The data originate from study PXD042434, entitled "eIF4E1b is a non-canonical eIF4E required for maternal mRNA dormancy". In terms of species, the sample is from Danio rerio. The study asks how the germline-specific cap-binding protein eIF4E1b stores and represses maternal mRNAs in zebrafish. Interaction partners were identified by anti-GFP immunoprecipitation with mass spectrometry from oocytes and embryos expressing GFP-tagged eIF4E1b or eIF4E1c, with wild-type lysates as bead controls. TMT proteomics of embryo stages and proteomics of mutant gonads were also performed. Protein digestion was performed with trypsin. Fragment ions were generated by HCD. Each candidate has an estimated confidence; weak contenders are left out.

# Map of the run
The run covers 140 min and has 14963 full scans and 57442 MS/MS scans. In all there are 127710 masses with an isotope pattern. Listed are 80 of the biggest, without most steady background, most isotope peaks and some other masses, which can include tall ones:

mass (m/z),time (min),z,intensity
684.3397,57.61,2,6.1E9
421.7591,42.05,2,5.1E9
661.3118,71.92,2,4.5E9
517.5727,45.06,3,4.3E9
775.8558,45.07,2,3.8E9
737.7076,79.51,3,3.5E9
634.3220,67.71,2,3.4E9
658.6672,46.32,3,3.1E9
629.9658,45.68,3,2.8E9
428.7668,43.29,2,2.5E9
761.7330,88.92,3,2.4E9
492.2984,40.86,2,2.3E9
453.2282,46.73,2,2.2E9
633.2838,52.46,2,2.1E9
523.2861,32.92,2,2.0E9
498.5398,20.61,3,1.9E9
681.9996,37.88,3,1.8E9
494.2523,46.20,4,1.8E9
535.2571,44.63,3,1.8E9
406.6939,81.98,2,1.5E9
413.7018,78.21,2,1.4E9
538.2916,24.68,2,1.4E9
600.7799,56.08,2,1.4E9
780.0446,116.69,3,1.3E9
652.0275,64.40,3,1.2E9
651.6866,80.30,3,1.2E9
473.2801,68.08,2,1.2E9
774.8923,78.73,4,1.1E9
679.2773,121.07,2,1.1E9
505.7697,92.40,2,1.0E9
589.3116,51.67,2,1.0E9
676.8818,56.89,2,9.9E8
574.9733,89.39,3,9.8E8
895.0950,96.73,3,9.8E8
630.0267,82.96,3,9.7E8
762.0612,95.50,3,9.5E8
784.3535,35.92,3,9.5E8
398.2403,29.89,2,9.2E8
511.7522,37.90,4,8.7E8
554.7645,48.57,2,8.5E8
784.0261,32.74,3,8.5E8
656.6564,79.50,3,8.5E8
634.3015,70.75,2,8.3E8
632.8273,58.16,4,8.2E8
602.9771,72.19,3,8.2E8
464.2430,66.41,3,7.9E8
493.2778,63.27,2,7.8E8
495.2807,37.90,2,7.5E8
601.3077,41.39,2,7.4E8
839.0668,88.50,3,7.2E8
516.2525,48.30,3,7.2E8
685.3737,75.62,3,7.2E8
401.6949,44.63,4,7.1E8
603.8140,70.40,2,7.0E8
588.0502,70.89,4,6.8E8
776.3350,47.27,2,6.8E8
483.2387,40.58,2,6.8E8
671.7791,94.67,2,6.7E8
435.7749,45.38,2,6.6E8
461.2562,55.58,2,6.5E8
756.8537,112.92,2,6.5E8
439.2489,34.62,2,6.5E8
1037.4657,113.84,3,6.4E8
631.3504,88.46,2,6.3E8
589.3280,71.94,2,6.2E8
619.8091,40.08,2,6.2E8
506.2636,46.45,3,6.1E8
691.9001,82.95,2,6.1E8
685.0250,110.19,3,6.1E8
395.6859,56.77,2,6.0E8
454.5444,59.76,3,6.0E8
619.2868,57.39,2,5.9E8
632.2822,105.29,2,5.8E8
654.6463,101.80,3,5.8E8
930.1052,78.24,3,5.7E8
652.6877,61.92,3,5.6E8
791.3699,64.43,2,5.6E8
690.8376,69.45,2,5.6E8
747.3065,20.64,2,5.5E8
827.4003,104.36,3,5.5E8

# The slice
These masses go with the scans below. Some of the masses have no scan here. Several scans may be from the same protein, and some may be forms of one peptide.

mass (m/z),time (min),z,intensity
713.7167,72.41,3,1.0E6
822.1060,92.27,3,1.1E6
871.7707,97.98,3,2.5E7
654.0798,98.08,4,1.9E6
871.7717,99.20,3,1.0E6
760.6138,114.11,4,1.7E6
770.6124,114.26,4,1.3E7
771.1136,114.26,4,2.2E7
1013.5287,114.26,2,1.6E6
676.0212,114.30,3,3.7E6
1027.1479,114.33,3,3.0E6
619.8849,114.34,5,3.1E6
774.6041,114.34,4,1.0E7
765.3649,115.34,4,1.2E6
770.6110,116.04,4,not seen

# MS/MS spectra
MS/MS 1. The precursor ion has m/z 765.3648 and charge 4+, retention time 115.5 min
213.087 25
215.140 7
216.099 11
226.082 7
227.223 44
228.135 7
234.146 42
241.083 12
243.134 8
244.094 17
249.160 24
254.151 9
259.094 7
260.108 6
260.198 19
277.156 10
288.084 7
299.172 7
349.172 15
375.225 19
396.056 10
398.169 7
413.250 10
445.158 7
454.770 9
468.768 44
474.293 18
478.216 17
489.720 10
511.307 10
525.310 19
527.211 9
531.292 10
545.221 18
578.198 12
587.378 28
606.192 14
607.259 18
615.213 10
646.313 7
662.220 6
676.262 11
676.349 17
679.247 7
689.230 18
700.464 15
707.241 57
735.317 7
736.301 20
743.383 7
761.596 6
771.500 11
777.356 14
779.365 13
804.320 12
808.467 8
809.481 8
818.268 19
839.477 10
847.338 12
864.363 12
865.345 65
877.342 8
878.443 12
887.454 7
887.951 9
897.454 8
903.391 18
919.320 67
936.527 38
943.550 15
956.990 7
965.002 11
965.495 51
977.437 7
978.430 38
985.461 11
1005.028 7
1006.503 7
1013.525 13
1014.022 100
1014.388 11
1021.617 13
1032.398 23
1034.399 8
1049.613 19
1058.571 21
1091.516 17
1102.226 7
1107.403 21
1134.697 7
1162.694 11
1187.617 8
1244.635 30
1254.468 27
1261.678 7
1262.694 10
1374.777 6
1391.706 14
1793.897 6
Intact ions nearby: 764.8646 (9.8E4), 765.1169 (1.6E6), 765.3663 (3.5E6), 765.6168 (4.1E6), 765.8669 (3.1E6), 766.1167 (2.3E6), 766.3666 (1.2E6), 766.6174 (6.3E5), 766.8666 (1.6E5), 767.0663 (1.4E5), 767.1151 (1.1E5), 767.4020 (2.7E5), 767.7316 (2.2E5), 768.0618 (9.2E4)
What each peak is:
  234.146 y2
  254.151 PGV internal
  349.172 y3
  396.056 PC[+45.9877]C[+45.9877] internal
  445.158 b4
  478.216 y4
  489.720 y8^2
  606.192 PPC[+45.9877]C[+45.9877]L internal
  607.259 y5
  676.349 y18^3
  679.247 a6
  689.230 b6-H2O
  707.241 b6
  736.301 y6
  847.338 y7-H2O
  865.345 y7
  878.443 y15-H2O^2
  887.454 y15^2
  887.951 y15^2 M+1
  919.320 b8
  956.990 y17-NH3^2
  965.495 y17^2
  978.430 y8
  1014.022 y18^2
  1014.388 b9-H2O
  1032.398 b9
  1091.516 y9
Best match: TPPC[+45.9877]C[+45.9877]LPDIPGVTRPSLQIIEQ[+0.9840]EEDSK 90%

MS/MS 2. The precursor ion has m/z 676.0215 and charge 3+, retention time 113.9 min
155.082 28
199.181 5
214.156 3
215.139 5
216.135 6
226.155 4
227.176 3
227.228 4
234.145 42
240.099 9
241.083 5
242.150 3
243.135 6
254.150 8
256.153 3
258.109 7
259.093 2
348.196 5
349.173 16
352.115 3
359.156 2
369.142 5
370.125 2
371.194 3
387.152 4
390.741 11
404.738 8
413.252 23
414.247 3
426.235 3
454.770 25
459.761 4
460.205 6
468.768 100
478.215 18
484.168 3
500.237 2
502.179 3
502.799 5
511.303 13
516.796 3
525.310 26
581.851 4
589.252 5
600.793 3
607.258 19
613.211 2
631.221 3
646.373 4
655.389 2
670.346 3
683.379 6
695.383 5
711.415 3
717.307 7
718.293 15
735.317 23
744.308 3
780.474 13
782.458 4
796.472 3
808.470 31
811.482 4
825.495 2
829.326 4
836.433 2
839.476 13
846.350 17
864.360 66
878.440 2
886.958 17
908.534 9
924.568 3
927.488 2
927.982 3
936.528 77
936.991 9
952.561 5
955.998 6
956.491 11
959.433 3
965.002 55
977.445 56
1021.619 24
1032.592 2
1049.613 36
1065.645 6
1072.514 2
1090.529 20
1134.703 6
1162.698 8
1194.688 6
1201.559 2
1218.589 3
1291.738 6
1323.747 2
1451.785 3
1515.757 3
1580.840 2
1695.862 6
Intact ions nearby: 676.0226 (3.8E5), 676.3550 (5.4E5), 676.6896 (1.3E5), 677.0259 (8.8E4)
Against scan 1, this peptide measures about 1032.39 Da lighter. Shared peaks include scan 1's y2, y3, y4 and y5.
What each peak is:
  155.082 b2
  199.181 II-CO internal
  214.156 LQ-CO internal
  215.139 IE-CO internal
  216.135 y2-H2O
  226.155 a3
  227.176 II internal
  234.145 y2
  240.099 EQ-H2O internal
  241.083 EE-H2O internal
  242.150 LQ internal
  243.135 IE internal
  254.150 b3
  256.153 b5^2
  258.109 EQ internal
  259.093 EE internal
  348.196 b7^2
  349.173 y3
  359.156 y6-H2O^2
  369.142 EQE-H2O internal
  371.194 IEQ internal
  387.152 EQE internal
  404.738 b8^2
  414.247 GVTR internal
  426.235 PSLQ internal
  459.761 b9-H2O^2
  460.205 y4-H2O
  468.768 b9^2
  478.215 y4
  500.237 IEQE internal
  502.179 QEED internal
  511.303 b5
  516.796 b10-NH3^2
  525.310 b10^2
  581.851 b11^2
  589.252 y5-H2O
  600.793 y10-H2O^2
  607.258 y5
  646.373 b12^2
  670.346 parent-NH3^3
  695.383 b7
  717.307 y6-H2O
  718.293 y6-NH3
  735.317 y6
  780.474 a8
  808.470 b8
  836.433 y14^2
  846.350 y7-H2O
  864.360 y7
  878.440 y15-NH3^2
  886.958 y15^2
  908.534 a9
  927.488 y16-H2O^2
  927.982 y16-NH3^2
  936.528 b9
  955.998 y17-H2O^2
  956.491 y17-NH3^2
  959.433 y8-H2O
  965.002 y17^2
  977.445 y8
  1021.619 a10
  1032.592 b10-NH3
  1049.613 b10
  1072.514 y9-H2O
  1090.529 y9
  1134.703 a11
  1162.698 b11
  1201.559 y10-NH3
  1218.589 y10
  1291.738 b12
  1515.757 y13
Best match: PGVTRPSLQIIEQEEDSK 99%

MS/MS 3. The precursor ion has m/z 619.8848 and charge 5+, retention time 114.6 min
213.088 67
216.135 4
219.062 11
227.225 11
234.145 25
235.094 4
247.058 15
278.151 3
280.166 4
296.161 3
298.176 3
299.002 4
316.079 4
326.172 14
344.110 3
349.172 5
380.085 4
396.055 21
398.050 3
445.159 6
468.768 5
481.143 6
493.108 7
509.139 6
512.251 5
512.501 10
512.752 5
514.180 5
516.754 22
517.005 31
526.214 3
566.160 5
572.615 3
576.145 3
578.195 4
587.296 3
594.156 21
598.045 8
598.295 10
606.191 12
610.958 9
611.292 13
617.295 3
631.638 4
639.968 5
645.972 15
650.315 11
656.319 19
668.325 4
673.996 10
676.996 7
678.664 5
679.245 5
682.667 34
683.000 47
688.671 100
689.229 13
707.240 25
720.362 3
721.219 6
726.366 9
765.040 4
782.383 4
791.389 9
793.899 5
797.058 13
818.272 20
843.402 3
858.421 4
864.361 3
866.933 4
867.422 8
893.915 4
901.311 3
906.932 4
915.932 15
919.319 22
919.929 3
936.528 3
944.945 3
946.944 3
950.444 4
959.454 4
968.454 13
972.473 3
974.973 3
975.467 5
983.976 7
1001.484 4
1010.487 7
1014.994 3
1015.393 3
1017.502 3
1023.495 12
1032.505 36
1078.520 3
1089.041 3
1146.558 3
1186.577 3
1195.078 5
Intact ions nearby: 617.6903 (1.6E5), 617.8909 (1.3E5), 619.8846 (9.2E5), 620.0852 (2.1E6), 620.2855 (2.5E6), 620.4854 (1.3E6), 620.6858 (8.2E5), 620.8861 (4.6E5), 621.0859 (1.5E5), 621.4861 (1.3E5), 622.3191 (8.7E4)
What each peak is:
  216.135 y2-H2O
  234.145 y2
  278.151 b3-H2O
  280.166 PSL-H2O internal
  296.161 b3
  298.176 PSL internal
  326.172 LPD internal
  344.110 PPC[+45.9877] internal
  349.172 y3
  396.055 PC[+45.9877]C[+45.9877] internal
  445.159 b4
  493.108 PPC[+45.9877]C[+45.9877] internal
  509.139 PC[+45.9877]C[+45.9877]L internal
  566.160 a5
  576.145 b5-H2O
  594.156 b5
  606.191 PPC[+45.9877]C[+45.9877]L internal
  656.319 y17^3
  679.245 a6
  688.671 y18^3
  689.229 b6-H2O
  707.240 b6
  721.219 PC[+45.9877]C[+45.9877]LPD internal
  726.366 y19^3
  797.058 y21^3
  901.311 b8-H2O
  919.319 b8
  946.944 y16-NH3^2
  974.973 y17-H2O^2
  975.467 b18-H2O^2
  983.976 y17^2
  1015.393 y8
  1023.495 y18-H2O^2
  1032.505 y18^2
  1089.041 y19^2
  1146.558 y20^2
  1186.577 y21-NH3^2
  1195.078 y21^2
Best match: TPPC[+45.9877]C[+45.9877]LPDIPGVTRPSLQIIEQEEDSK, carrying a calcium ion in place of two protons (+37.947 Da) at an undetermined site 40%

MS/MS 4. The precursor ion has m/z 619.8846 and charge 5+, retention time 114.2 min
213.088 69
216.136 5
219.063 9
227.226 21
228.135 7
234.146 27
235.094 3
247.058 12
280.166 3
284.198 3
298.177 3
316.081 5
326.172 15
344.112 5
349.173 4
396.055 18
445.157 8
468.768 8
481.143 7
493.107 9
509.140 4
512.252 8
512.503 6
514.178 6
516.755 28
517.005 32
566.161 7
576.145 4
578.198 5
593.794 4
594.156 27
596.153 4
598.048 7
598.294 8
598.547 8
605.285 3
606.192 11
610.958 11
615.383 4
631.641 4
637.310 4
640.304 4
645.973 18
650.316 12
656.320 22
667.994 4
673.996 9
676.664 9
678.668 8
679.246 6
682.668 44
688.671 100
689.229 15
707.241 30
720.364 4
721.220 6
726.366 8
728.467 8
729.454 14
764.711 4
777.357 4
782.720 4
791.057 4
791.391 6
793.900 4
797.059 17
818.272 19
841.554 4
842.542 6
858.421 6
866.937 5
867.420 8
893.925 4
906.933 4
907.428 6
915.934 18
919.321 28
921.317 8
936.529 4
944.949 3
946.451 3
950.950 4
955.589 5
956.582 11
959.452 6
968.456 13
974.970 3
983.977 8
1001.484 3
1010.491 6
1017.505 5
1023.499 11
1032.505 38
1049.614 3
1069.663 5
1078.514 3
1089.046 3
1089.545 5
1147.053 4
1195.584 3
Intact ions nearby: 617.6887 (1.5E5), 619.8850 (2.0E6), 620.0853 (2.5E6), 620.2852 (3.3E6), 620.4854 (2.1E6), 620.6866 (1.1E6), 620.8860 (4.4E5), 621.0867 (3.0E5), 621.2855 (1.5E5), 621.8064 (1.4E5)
What each peak is:
  216.136 y2-H2O
  234.146 y2
  280.166 PSL-H2O internal
  298.177 PSL internal
  326.172 LPD internal
  344.112 PPC[+45.9877] internal
  349.173 y3
  396.055 PC[+45.9877]C[+45.9877] internal
  445.157 b4
  493.107 PPC[+45.9877]C[+45.9877] internal
  509.140 PC[+45.9877]C[+45.9877]L internal
  566.161 a5
  576.145 b5-H2O
  594.156 b5
  606.192 PPC[+45.9877]C[+45.9877]L internal
  637.310 y16^3
  656.320 y17^3
  679.246 a6
  688.671 y18^3
  689.229 b6-H2O
  707.241 b6
  721.220 PC[+45.9877]C[+45.9877]LPD internal
  726.366 y19^3
  764.711 y20^3
  777.357 y13^2
  797.059 y21^3
  919.321 b8
  974.970 y17-H2O^2
  983.977 y17^2
  1023.499 y18-H2O^2
  1032.505 y18^2
  1089.046 y19^2
  1089.545 y19^2 M+1
Best match: TPPC[+45.9877]C[+45.9877]LPDIPGVTRPSLQIIEQEEDSK + a calcium ion in place of two protons (+37.947 Da) (site open) 40%

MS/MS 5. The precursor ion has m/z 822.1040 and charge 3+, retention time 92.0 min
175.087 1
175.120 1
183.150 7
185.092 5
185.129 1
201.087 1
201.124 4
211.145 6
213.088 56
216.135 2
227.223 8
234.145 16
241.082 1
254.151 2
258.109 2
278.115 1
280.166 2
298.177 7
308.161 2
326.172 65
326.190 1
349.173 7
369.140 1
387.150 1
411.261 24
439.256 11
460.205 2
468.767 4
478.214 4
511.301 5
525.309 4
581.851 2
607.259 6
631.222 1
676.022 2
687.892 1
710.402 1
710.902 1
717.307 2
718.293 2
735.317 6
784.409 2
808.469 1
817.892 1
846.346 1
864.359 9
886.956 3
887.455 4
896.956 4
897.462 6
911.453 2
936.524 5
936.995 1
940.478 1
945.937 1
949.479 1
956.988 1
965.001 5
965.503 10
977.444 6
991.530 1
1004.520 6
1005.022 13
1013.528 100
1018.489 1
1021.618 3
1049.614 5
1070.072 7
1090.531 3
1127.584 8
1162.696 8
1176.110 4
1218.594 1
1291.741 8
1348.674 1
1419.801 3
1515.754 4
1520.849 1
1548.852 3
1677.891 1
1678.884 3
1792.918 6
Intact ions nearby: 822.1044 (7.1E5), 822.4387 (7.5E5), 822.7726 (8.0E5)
Against scan 2, the neutral mass is about 438.25 Da heavier. The peaks in common include that scan's y6, y7, y8, y9, y10, y13, y15^2 and y17^2. Shifted by that mass, divided by the ion's charge: scan 2's b9^2 to 687.892 (b13^2 here).
What each peak is:
  175.087 y3^2
  183.150 a2
  185.092 PS internal
  201.124 VT internal
  211.145 b2
  213.088 PD internal
  216.135 y2-H2O
  234.145 y2
  254.151 PGV internal
  258.109 EQ internal
  298.177 a3
  308.161 b3-H2O
  326.172 b3
  349.173 y3
  369.140 EQE-H2O internal
  387.150 EQE internal
  411.261 a4
  439.256 b4
  460.205 y4-H2O
  478.214 y4
  511.301 PGVTR internal
  607.259 y5
  687.892 b13^2
  717.307 y6-H2O
  718.293 y6-NH3
  735.317 y6
  784.409 y21^3
  846.346 y7-H2O
  864.359 y7
  886.956 y15^2
  887.455 y15^2 M+1
  965.001 y17^2
  965.503 y17^2 M+1
  977.444 y8
  1004.520 y18-H2O^2
  1005.022 y18-NH3^2
  1013.528 y18^2
  1070.072 y19^2
  1090.531 y9
  1127.584 y20^2
  1176.110 y21^2
  1218.594 y10
  1515.754 y13
Best match: LPDIPGVTRPSLQIIEQEEDSK 99%

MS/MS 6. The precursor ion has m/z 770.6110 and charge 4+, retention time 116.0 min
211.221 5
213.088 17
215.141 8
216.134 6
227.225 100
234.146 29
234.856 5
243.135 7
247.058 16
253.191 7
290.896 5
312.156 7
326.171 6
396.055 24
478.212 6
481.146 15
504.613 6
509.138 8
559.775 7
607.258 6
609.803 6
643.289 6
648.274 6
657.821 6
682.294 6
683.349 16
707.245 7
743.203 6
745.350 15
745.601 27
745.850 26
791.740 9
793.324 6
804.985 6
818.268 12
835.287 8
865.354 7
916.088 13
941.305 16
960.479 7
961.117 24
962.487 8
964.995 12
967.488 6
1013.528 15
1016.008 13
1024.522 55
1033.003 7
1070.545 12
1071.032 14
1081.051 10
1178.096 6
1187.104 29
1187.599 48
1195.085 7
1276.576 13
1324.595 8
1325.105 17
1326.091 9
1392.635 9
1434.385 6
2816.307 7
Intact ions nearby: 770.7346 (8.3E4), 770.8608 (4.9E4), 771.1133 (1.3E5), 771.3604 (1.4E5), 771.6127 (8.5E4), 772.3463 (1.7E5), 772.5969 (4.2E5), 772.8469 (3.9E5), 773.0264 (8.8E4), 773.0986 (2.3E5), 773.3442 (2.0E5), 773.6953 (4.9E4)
What each peak is:
  216.134 y2-H2O
  234.146 y2
  396.055 PC[+45.9877]C[+45.9877] internal
  478.212 y4
  509.138 PC[+45.9877]C[+45.9877]L internal
  607.258 y5
  609.803 y10^2
  657.821 y11-NH3^2
  707.245 b6
  743.203 PC[+45.9877]C[+45.9877]LPD[+21.9819] internal
  745.350 y26^4
  745.601 y26^4 M+1
  745.850 y26^4 M+2
  791.740 y21^3
  941.305 b8
  961.117 y25^3
  964.995 y17^2
  1013.528 y18^2
  1178.096 y21-H2O^2
  1187.104 y21^2
  1187.599 y21^2 M+1
  1392.635 y24^2
Best match: TPPC[+45.9877]C[+45.9877]LPDIPGVTRPSLQIIEQEEDSK, carrying a sodium ion in place of a proton (+21.982 Da) at an undetermined site 40%

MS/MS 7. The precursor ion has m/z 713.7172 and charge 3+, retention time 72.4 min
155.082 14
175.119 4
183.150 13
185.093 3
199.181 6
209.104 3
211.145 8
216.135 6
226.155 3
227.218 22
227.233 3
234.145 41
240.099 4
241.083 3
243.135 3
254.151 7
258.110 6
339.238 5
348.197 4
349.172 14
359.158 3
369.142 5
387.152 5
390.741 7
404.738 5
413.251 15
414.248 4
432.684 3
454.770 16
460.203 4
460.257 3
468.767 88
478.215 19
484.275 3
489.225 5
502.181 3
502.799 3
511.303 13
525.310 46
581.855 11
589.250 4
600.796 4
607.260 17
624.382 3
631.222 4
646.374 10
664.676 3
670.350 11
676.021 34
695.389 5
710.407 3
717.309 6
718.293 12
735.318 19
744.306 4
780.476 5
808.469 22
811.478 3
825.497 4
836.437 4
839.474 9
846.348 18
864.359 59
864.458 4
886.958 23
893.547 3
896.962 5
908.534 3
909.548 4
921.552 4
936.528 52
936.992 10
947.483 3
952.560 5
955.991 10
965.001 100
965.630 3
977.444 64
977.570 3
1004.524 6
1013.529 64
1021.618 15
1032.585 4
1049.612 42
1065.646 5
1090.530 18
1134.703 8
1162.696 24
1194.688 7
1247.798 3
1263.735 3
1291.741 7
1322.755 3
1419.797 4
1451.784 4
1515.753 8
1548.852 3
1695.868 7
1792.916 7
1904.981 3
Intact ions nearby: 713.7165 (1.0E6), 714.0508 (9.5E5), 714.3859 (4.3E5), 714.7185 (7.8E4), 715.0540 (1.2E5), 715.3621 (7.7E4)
Compared with scan 2, the neutral mass is about 113.09 Da heavier. The peaks in common include that scan's y6, y7, y8, y9, y13, y14^2, y15^2 and y17^2. Moved by the same mass, divided by the ion's charge: that scan's b5 to 624.382 (b6 here), b7 to 808.469 (b8 here), b7^2 to 404.738 (b8^2 here), b8 to 921.552 (b9 here), b9 to 1049.612 (b10 here).
What each peak is:
  155.082 PG internal
  183.150 a2
  185.093 PS internal
  211.145 b2
  216.135 y2-H2O
  234.145 y2
  240.099 EQ-H2O internal
  243.135 IE internal
  254.151 PGV internal
  258.110 EQ internal
  349.172 y3
  359.158 y6-H2O^2
  369.142 EQE-H2O internal
  387.152 EQE internal
  404.738 b8^2
  414.248 GVTR internal
  432.684 y7^2
  460.203 y4-H2O
  478.215 y4
  484.275 QIIE internal
  489.225 y8^2
  502.181 QEED internal
  511.303 PGVTR internal
  525.310 b10^2
  581.855 b11^2
  589.250 y5-H2O
  600.796 y10-H2O^2
  607.260 y5
  624.382 b6
  676.021 y18^3
  717.309 y6-H2O
  718.293 y6-NH3
  735.318 y6
  780.476 a8
  808.469 b8
  836.437 y14^2
  846.348 y7-H2O
  864.359 y7
  886.958 y15^2
  921.552 b9
  955.991 y17-H2O^2
  965.001 y17^2
  977.444 y8
  1004.524 y18-H2O^2
  1013.529 y18^2
  1021.618 a10
  1032.585 b10-NH3
  1049.612 b10
  1090.530 y9
  1134.703 a11
  1162.696 b11
  1515.753 y13
Best match: IPGVTRPSLQIIEQEEDSK 99%

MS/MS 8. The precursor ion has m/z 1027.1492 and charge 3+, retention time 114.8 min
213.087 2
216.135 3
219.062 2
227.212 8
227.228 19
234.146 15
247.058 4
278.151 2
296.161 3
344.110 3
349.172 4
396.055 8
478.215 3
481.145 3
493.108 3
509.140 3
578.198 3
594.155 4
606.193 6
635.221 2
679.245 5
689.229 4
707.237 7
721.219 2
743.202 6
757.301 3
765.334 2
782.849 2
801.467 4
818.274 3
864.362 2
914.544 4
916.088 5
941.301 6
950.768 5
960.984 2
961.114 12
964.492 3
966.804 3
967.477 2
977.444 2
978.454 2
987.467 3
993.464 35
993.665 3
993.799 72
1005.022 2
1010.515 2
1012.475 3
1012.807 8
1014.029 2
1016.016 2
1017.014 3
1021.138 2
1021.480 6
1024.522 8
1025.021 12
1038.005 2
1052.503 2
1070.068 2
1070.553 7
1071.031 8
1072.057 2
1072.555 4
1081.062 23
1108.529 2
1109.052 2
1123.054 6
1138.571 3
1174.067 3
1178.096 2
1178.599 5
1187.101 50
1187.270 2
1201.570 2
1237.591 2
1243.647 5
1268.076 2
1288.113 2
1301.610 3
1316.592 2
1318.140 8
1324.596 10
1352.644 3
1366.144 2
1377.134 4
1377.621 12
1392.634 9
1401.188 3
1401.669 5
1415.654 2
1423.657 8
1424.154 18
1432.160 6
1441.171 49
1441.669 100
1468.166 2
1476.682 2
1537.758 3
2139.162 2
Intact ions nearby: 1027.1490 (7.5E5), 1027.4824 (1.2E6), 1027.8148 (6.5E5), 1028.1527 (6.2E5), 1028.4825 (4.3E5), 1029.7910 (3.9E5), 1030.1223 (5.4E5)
What each peak is:
  216.135 y2-H2O
  234.146 y2
  278.151 b3-H2O
  296.161 b3
  344.110 PPC[+45.9877] internal
  349.172 y3
  396.055 PC[+45.9877]C[+45.9877] internal
  478.215 y4
  493.108 PPC[+45.9877]C[+45.9877] internal
  509.140 PC[+45.9877]C[+45.9877]L internal
  594.155 b5
  606.193 PPC[+45.9877]C[+45.9877]L internal
  679.245 a6
  689.229 b6-H2O
  707.237 b6
  743.202 PC[+45.9877]C[+45.9877]LPD[+21.9819] internal
  782.849 b14^2
  864.362 y7
  941.301 b8
  961.114 y25^3
  977.444 y8
  993.464 y26^3
  993.799 y26^3 M+1
  1005.022 y18-NH3^2
  1021.138 parent-H2O^3
  1021.480 parent-NH3^3
  1070.068 y19^2
  1108.529 b20^2
  1138.571 y20^2
  1178.096 y21-H2O^2
  1178.599 y21-NH3^2
  1187.101 y21^2
  1201.570 y10-NH3
  1243.647 y22^2
  1301.610 b23^2
  1318.140 y23^2
  1366.144 b24^2
  1392.634 y24^2
  1401.669 y12-NH3
  1423.657 b25^2
  1424.154 b25^2 M+1
  1432.160 y25-H2O^2
  1441.171 y25^2
  1441.669 y25^2 M+1
  2139.162 y19
Best match: TPPC[+45.9877]C[+45.9877]LPDIPGVTRPSLQIIEQEEDSK + a sodium ion in place of a proton (+21.982 Da) (site open) 40%

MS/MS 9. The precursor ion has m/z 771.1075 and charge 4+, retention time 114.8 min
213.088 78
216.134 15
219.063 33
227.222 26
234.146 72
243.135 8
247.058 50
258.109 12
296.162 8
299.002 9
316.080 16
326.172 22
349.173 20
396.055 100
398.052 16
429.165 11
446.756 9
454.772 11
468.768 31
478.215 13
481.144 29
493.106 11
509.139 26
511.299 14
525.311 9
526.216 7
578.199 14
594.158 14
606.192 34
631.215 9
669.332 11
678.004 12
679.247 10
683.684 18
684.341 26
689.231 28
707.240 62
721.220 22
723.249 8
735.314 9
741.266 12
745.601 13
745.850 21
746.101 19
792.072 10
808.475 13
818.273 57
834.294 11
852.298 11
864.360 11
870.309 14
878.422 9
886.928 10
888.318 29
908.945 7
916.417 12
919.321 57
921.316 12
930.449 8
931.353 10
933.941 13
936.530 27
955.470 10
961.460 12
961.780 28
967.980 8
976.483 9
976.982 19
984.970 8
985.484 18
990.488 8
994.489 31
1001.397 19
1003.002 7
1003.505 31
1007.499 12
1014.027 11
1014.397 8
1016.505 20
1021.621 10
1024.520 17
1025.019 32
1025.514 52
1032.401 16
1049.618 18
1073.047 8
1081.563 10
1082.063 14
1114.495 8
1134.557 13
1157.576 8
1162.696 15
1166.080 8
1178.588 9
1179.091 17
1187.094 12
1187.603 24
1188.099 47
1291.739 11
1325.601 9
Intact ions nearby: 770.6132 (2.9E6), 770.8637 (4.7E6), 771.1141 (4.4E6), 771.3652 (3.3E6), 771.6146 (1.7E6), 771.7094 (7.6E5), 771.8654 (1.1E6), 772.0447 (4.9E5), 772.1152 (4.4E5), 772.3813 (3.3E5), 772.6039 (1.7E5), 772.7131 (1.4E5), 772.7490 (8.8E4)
What each peak is:
  216.134 y2-H2O
  234.146 y2
  296.162 b3
  326.172 LPD internal
  349.173 y3
  396.055 PC[+45.9877]C[+45.9877] internal
  478.215 y4
  493.106 PPC[+45.9877]C[+45.9877] internal
  509.139 PC[+45.9877]C[+45.9877]L internal
  511.299 PGVTR internal
  594.158 b5
  606.192 PPC[+45.9877]C[+45.9877]L internal
  679.247 a6
  689.231 b6-H2O
  707.240 b6
  721.220 PC[+45.9877]C[+45.9877]LPD internal
  735.314 y6
  745.850 y26^4
  746.101 y26^4 M+1
  870.309 y7-H2O
  888.318 y7
  919.321 b8
  961.780 y25^3
  967.980 y17-H2O^2
  976.982 y17^2
  1001.397 y8
  1014.397 b9-H2O
  1016.505 y18-H2O^2
  1025.514 y18^2
  1032.401 b9
  1073.047 y19-H2O^2
  1082.063 y19^2
  1114.495 y9
  1179.091 y21-H2O^2
  1188.099 y21^2
Best match: TPPC[+45.9877]C[+45.9877]LPDIPGVTRPSLQIIEQEEDSK plus an aluminium ion in place of three protons (+23.958 Da), site not determined 40%

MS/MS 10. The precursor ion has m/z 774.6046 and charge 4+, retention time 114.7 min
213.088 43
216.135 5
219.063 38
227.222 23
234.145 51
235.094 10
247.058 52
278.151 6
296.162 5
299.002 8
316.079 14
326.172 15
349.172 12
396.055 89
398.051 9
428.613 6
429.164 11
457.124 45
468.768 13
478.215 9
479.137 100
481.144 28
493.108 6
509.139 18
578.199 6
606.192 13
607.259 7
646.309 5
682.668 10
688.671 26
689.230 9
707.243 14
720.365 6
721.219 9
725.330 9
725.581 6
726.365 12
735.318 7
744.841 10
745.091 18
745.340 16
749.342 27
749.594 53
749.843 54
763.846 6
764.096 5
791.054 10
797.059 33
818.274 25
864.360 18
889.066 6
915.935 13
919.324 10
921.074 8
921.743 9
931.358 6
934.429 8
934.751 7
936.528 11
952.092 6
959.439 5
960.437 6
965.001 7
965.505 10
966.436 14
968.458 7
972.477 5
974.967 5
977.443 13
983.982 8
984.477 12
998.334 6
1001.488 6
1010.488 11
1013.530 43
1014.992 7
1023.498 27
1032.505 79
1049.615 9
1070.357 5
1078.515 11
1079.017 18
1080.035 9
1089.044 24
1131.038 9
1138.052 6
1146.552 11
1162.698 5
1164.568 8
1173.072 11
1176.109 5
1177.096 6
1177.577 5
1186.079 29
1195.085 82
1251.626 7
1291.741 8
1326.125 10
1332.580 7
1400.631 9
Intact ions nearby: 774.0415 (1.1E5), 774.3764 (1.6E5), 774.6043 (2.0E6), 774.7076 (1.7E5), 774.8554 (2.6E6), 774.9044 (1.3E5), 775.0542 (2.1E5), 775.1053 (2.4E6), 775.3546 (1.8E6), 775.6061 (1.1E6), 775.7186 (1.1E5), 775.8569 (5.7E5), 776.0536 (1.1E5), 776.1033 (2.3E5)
What each peak is: none
Best match: unassigned

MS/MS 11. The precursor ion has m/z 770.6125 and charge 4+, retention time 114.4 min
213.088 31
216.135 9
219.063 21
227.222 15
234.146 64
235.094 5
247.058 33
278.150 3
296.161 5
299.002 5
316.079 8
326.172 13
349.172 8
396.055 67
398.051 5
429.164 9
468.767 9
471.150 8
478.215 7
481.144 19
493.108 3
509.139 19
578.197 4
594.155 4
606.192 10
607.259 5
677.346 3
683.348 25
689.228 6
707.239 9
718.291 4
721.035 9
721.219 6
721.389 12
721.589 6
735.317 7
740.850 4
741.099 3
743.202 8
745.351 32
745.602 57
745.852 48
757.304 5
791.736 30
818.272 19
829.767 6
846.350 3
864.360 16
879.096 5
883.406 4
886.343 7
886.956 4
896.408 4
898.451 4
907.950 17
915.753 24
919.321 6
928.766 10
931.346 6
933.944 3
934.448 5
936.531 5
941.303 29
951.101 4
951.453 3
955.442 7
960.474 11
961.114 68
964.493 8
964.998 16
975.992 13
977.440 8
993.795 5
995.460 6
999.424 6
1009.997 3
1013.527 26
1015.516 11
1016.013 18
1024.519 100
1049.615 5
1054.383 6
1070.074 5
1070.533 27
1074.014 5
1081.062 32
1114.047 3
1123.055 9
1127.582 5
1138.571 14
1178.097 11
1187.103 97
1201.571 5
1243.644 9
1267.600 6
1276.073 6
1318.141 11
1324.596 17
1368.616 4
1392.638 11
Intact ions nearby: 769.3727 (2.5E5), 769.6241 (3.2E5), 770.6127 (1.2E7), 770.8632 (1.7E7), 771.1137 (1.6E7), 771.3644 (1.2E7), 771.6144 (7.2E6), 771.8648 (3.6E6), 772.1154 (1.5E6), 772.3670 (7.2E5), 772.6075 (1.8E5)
What each peak is:
  216.135 y2-H2O
  234.146 y2
  278.150 b3-H2O
  296.161 b3
  349.172 y3
  396.055 PC[+45.9877]C[+45.9877] internal
  478.215 y4
  493.108 PPC[+45.9877]C[+45.9877] internal
  509.139 PC[+45.9877]C[+45.9877]L internal
  594.155 b5
  606.192 PPC[+45.9877]C[+45.9877]L internal
  607.259 y5
  689.228 b6-H2O
  707.239 b6
  718.291 y6-NH3
  735.317 y6
  743.202 PC[+45.9877]C[+45.9877]LPD[+21.9819] internal
  745.351 y26^4
  745.602 y26^4 M+1
  745.852 y26^4 M+2
  791.736 y21^3
  846.350 y7-H2O
  864.360 y7
  879.096 y23^3
  886.956 y15^2
  928.766 y24^3
  941.303 b8
  961.114 y25^3
  964.998 y17^2
  977.440 y8
  995.460 b18^2
  1013.527 y18^2
  1054.383 b9
  1070.074 y19^2
  1138.571 y20^2
  1178.097 y21-H2O^2
  1187.103 y21^2
  1201.571 y10-NH3
  1243.644 y22^2
  1318.141 y23^2
  1392.638 y24^2
Best match: TPPC[+45.9877]C[+45.9877]LPDIPGVTRPSLQIIEQEEDSK + a sodium ion in place of a proton (+21.982 Da) (site open) 40%

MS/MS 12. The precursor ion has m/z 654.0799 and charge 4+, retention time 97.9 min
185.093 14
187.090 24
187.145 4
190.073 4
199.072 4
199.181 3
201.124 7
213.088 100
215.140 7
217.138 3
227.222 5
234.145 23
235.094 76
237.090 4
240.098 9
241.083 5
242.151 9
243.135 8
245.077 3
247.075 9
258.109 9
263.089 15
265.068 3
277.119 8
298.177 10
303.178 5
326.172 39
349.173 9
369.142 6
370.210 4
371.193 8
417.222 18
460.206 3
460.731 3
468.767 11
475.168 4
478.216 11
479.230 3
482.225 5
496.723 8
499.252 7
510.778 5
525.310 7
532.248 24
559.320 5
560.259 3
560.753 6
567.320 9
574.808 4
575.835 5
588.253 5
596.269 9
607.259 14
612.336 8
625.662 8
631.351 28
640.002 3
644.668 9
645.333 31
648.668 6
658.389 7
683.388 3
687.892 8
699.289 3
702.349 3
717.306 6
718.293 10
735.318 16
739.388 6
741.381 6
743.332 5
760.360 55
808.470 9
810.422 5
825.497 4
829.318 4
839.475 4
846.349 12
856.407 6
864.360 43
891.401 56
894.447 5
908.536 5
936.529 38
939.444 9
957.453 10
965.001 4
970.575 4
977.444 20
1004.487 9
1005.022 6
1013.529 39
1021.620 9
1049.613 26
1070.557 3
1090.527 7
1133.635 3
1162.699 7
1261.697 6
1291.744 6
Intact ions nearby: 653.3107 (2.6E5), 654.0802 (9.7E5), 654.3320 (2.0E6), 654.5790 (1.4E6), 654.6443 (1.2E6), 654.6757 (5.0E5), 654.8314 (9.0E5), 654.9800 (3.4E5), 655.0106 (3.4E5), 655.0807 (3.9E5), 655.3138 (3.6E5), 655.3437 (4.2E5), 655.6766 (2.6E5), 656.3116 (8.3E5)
Relative to scan 5, the neutral mass is about 149.00 Da heavier. Shared peaks include scan 5's y4, y5, y6, y7, y8, y9, y17^2 and y18^2. Moved by the same mass: that scan's b3 to 475.168 (b4 here), b4 to 588.253 (b5 here).
What each peak is:
  234.145 y2
  235.094 a2
  245.077 b2-H2O
  263.089 b2
  298.177 PSL internal
  326.172 LPD internal
  349.173 y3
  371.193 IEQ internal
  460.206 y4-H2O
  475.168 b4
  478.216 y4
  560.259 a5
  588.253 b5
  607.259 y5
  717.306 y6-H2O
  718.293 y6-NH3
  735.318 y6
  810.422 b15-NH3^2
  846.349 y7-H2O
  864.360 y7
  965.001 y17^2
  977.444 y8
  1005.022 y18-NH3^2
  1013.529 y18^2
  1090.527 y9
Best match: C[+45.9877]LPDIPGVTRPSLQIIEQEEDSK 90%

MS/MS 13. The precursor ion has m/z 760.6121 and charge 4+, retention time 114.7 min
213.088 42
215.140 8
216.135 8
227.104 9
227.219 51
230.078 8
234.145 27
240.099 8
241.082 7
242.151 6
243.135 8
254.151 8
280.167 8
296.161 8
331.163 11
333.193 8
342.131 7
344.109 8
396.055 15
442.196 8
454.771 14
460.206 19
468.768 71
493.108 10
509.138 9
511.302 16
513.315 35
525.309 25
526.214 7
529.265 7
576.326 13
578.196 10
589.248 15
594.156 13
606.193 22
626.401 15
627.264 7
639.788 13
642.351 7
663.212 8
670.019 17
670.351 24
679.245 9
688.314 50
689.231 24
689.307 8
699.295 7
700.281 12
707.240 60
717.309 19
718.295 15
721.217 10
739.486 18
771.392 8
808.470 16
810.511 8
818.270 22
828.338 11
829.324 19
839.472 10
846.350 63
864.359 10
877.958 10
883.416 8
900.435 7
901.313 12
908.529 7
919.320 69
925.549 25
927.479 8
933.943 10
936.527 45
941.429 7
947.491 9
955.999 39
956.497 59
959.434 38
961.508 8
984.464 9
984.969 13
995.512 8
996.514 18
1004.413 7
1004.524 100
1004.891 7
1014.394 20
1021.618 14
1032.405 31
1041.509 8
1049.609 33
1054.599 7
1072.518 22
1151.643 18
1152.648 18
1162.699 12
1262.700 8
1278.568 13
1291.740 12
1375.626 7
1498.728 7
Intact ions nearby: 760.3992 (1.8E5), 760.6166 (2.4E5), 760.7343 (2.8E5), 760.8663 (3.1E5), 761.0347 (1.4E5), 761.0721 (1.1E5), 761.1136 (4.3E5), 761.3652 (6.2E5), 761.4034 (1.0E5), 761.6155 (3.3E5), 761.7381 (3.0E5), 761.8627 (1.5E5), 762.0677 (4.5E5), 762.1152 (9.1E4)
What each peak is:
  213.088 PD internal
  215.140 IE-CO internal
  216.135 y2-H2O
  234.145 y2
  242.151 LQ internal
  243.135 IE internal
  254.151 PGV internal
  296.161 b3
  331.163 y3
  344.109 PPC[+45.9877] internal
  396.055 PC[+45.9877]C[+45.9877] internal
  442.196 y4-H2O
  460.206 y4
  493.108 PPC[+45.9877]C[+45.9877] internal
  509.138 PC[+45.9877]C[+45.9877]L internal
  511.302 PGVTR internal
  589.248 y5
  594.156 b5
  606.193 PPC[+45.9877]C[+45.9877]L internal
  670.019 y18^3
  670.351 y18^3 M+1
  679.245 a6
  689.231 b6-H2O
  699.295 y6-H2O
  700.281 y6-NH3
  707.240 b6
  717.309 y6
  721.217 PC[+45.9877]C[+45.9877]LPD internal
  828.338 y7-H2O
  829.324 y7-NH3
  846.350 y7
  877.958 y15^2
  901.313 b8-H2O
  919.320 b8
  927.479 y16^2
  941.429 y8-H2O
  947.491 y17-NH3^2
  955.999 y17^2
  956.497 y17^2 M+1
  959.434 y8
  984.464 b18^2
  984.969 b18^2 M+1
  995.512 y18-H2O^2
  1004.413 a9
  1004.524 y18^2
  1014.394 b9-H2O
  1032.405 b9
  1072.518 y9
Best match: TPPC[+45.9877]C[+45.9877]LPDIPGVTRPSLQIIEQEED[-18.0106]SK 25%; TPPC[+45.9877]C[+45.9877]LPDIPGVTRPSLQIIEQEE[-18.0106]DSK 10%; TPPC[+45.9877]C[+45.9877]LPDIPGVTRPSLQIIEQEEDS[-18.0106]K 5%
The peaks do not settle the modification site.

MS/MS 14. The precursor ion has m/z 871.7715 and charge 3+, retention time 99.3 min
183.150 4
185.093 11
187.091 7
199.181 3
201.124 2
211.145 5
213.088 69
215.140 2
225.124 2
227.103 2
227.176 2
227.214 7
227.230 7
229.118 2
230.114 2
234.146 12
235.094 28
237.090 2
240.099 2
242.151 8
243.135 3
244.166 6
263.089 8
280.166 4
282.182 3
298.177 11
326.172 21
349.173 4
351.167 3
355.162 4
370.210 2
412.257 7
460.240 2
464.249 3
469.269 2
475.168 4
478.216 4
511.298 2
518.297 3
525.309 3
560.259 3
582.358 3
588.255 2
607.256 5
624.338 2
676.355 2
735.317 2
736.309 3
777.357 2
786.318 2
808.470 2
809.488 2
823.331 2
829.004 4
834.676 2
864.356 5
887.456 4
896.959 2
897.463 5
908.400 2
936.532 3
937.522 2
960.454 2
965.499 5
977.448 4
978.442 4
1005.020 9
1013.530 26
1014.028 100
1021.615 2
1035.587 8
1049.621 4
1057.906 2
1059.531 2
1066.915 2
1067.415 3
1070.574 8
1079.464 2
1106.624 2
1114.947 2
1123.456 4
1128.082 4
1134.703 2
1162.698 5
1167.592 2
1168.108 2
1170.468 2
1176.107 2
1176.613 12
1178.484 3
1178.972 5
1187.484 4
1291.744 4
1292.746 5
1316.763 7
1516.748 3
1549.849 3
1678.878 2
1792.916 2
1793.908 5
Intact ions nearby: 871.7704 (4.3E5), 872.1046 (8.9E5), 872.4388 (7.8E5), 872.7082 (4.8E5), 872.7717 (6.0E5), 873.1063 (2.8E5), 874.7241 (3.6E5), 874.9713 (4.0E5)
Same neutral mass as scan 12, in a different charge state. The peaks in common include scan 12's y2, y3, y4, y5, y6, y7, y8 and y18^2.
What each peak is:
  234.146 y2
  235.094 a2
  263.089 b2
  349.173 y3
  475.168 b4
  478.216 y4
  560.259 a5
  588.255 b5
  607.256 y5
  735.317 y6
  864.356 y7
  977.448 y8
  1005.020 y18-NH3^2
  1013.530 y18^2
  1059.531 b19-H2O^2
  1167.592 y21-NH3^2
  1176.107 y21^2
Best match: C[+45.9877]LPDIPGVTRPSLQIIEQEEDSK 90%

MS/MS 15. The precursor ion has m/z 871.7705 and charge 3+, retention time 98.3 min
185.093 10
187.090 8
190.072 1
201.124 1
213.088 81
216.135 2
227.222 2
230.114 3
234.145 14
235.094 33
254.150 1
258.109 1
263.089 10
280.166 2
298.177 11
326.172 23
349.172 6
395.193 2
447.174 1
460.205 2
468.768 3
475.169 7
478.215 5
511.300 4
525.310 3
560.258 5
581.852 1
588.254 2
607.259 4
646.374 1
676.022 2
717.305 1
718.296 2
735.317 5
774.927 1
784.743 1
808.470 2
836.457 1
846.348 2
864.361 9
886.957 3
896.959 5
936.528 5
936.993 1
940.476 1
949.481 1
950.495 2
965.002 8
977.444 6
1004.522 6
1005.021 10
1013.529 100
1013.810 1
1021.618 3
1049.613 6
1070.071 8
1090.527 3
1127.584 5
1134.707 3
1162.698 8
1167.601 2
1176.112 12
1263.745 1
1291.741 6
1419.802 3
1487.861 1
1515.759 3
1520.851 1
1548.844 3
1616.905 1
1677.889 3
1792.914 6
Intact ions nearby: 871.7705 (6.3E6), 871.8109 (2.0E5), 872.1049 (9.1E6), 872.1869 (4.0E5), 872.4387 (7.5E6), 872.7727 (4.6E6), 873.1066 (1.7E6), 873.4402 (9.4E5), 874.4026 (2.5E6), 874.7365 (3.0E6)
The same neutral mass as scan 12, in a different charge state and at about the same time. The peaks in common include scan 12's y4, y5, y6, y7, y8, y9, y17^2 and y18^2.
What each peak is:
  185.093 PS internal
  201.124 VT internal
  213.088 PD internal
  216.135 y2-H2O
  230.114 EQ-CO internal
  234.145 y2
  235.094 a2
  254.150 PGV internal
  258.109 EQ internal
  263.089 b2
  280.166 PSL-H2O internal
  298.177 PSL internal
  326.172 LPD internal
  349.172 y3
  447.174 a4
  460.205 y4-H2O
  475.169 b4
  478.215 y4
  511.300 PGVTR internal
  560.258 a5
  588.254 b5
  607.259 y5
  717.305 y6-H2O
  718.296 y6-NH3
  735.317 y6
  846.348 y7-H2O
  864.361 y7
  886.957 y15^2
  965.002 y17^2
  977.444 y8
  1004.522 y18-H2O^2
  1005.021 y18-NH3^2
  1013.529 y18^2
  1070.071 y19^2
  1090.527 y9
  1127.584 y20^2
  1167.601 y21-NH3^2
  1176.112 y21^2
  1515.759 y13
Best match: C[+45.9877]LPDIPGVTRPSLQIIEQEEDSK 90%

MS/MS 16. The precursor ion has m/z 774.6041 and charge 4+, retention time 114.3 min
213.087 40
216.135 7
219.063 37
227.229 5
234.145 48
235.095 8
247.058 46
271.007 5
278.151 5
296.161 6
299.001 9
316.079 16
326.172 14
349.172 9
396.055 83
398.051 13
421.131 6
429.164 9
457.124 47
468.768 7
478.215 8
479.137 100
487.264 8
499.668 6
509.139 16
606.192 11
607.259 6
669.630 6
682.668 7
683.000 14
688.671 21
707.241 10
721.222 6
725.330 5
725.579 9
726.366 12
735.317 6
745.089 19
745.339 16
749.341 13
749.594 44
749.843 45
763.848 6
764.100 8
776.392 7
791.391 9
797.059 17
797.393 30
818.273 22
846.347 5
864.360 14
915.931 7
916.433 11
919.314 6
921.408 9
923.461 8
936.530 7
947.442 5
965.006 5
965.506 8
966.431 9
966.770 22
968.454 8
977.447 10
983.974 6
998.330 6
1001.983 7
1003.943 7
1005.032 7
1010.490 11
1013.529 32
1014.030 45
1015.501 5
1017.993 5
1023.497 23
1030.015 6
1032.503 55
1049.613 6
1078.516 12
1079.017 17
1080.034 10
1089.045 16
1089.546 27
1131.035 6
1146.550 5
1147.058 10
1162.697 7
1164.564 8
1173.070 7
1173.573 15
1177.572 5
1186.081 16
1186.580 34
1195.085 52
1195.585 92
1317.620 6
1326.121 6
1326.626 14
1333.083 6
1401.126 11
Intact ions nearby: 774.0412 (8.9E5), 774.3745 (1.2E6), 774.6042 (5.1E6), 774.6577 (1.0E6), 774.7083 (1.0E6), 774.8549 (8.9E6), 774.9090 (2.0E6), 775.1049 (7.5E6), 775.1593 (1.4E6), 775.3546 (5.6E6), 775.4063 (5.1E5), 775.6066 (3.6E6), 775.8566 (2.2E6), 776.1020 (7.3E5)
What each peak is: none
Best match: unassigned

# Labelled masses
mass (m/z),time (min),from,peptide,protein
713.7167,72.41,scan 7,IPGVTRPSLQIIEQEEDSK,eif4ebp3
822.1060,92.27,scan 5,LPDIPGVTRPSLQIIEQEEDSK,eif4ebp3
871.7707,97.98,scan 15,C[+45.9877]LPDIPGVTRPSLQIIEQEEDSK,eif4ebp3
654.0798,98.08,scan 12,C[+45.9877]LPDIPGVTRPSLQIIEQEEDSK,eif4ebp3
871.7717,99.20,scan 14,C[+45.9877]LPDIPGVTRPSLQIIEQEEDSK,eif4ebp3
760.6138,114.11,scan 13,TPPC[+45.9877]C[+45.9877]LPDIPGVTRPSLQIIEQEED[-18.0106]SK (only a guess),"eif4ebp3, if the peptide is right"
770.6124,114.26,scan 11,"TPPC[+45.9877]C[+45.9877]LPDIPGVTRPSLQIIEQEEDSK plus a sodium ion in place of a proton (+21.982 Da), site not determined (only a guess)","eif4ebp3, if the peptide is right"
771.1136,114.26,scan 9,TPPC[+45.9877]C[+45.9877]LPDIPGVTRPSLQIIEQEEDSK with an aluminium ion in place of three protons (+23.958 Da); the site is not settled (only a guess),"eif4ebp3, if the peptide is right"
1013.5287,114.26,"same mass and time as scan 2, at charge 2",PGVTRPSLQIIEQEEDSK,eif4ebp3
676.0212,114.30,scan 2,PGVTRPSLQIIEQEEDSK,eif4ebp3
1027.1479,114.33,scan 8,"TPPC[+45.9877]C[+45.9877]LPDIPGVTRPSLQIIEQEEDSK plus a sodium ion in place of a proton (+21.982 Da), site not determined (only a guess)","eif4ebp3, if the peptide is right"
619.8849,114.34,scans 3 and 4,TPPC[+45.9877]C[+45.9877]LPDIPGVTRPSLQIIEQEEDSK with a calcium ion in place of two protons (+37.947 Da); the site is not settled (only a guess),"eif4ebp3, if the peptide is right"
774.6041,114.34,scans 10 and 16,no label,-
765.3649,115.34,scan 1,TPPC[+45.9877]C[+45.9877]LPDIPGVTRPSLQIIEQ[+0.9840]EEDSK,eif4ebp3
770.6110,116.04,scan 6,TPPC[+45.9877]C[+45.9877]LPDIPGVTRPSLQIIEQEEDSK with a sodium ion in place of a proton (+21.982 Da); the site is not settled (only a guess),"eif4ebp3, if the peptide is right"

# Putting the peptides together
- Scans 1, 2, 5, 7, 12, 14 and 15: 5 peptides of Eukaryotic translation initiation factor 4E-binding protein 3 (eif4ebp3, Q5U3D2). These scans cover residues 65-91 of its 104 residues. Scans 3, 4, 6, 8, 9, 11 and 13 may belong here too.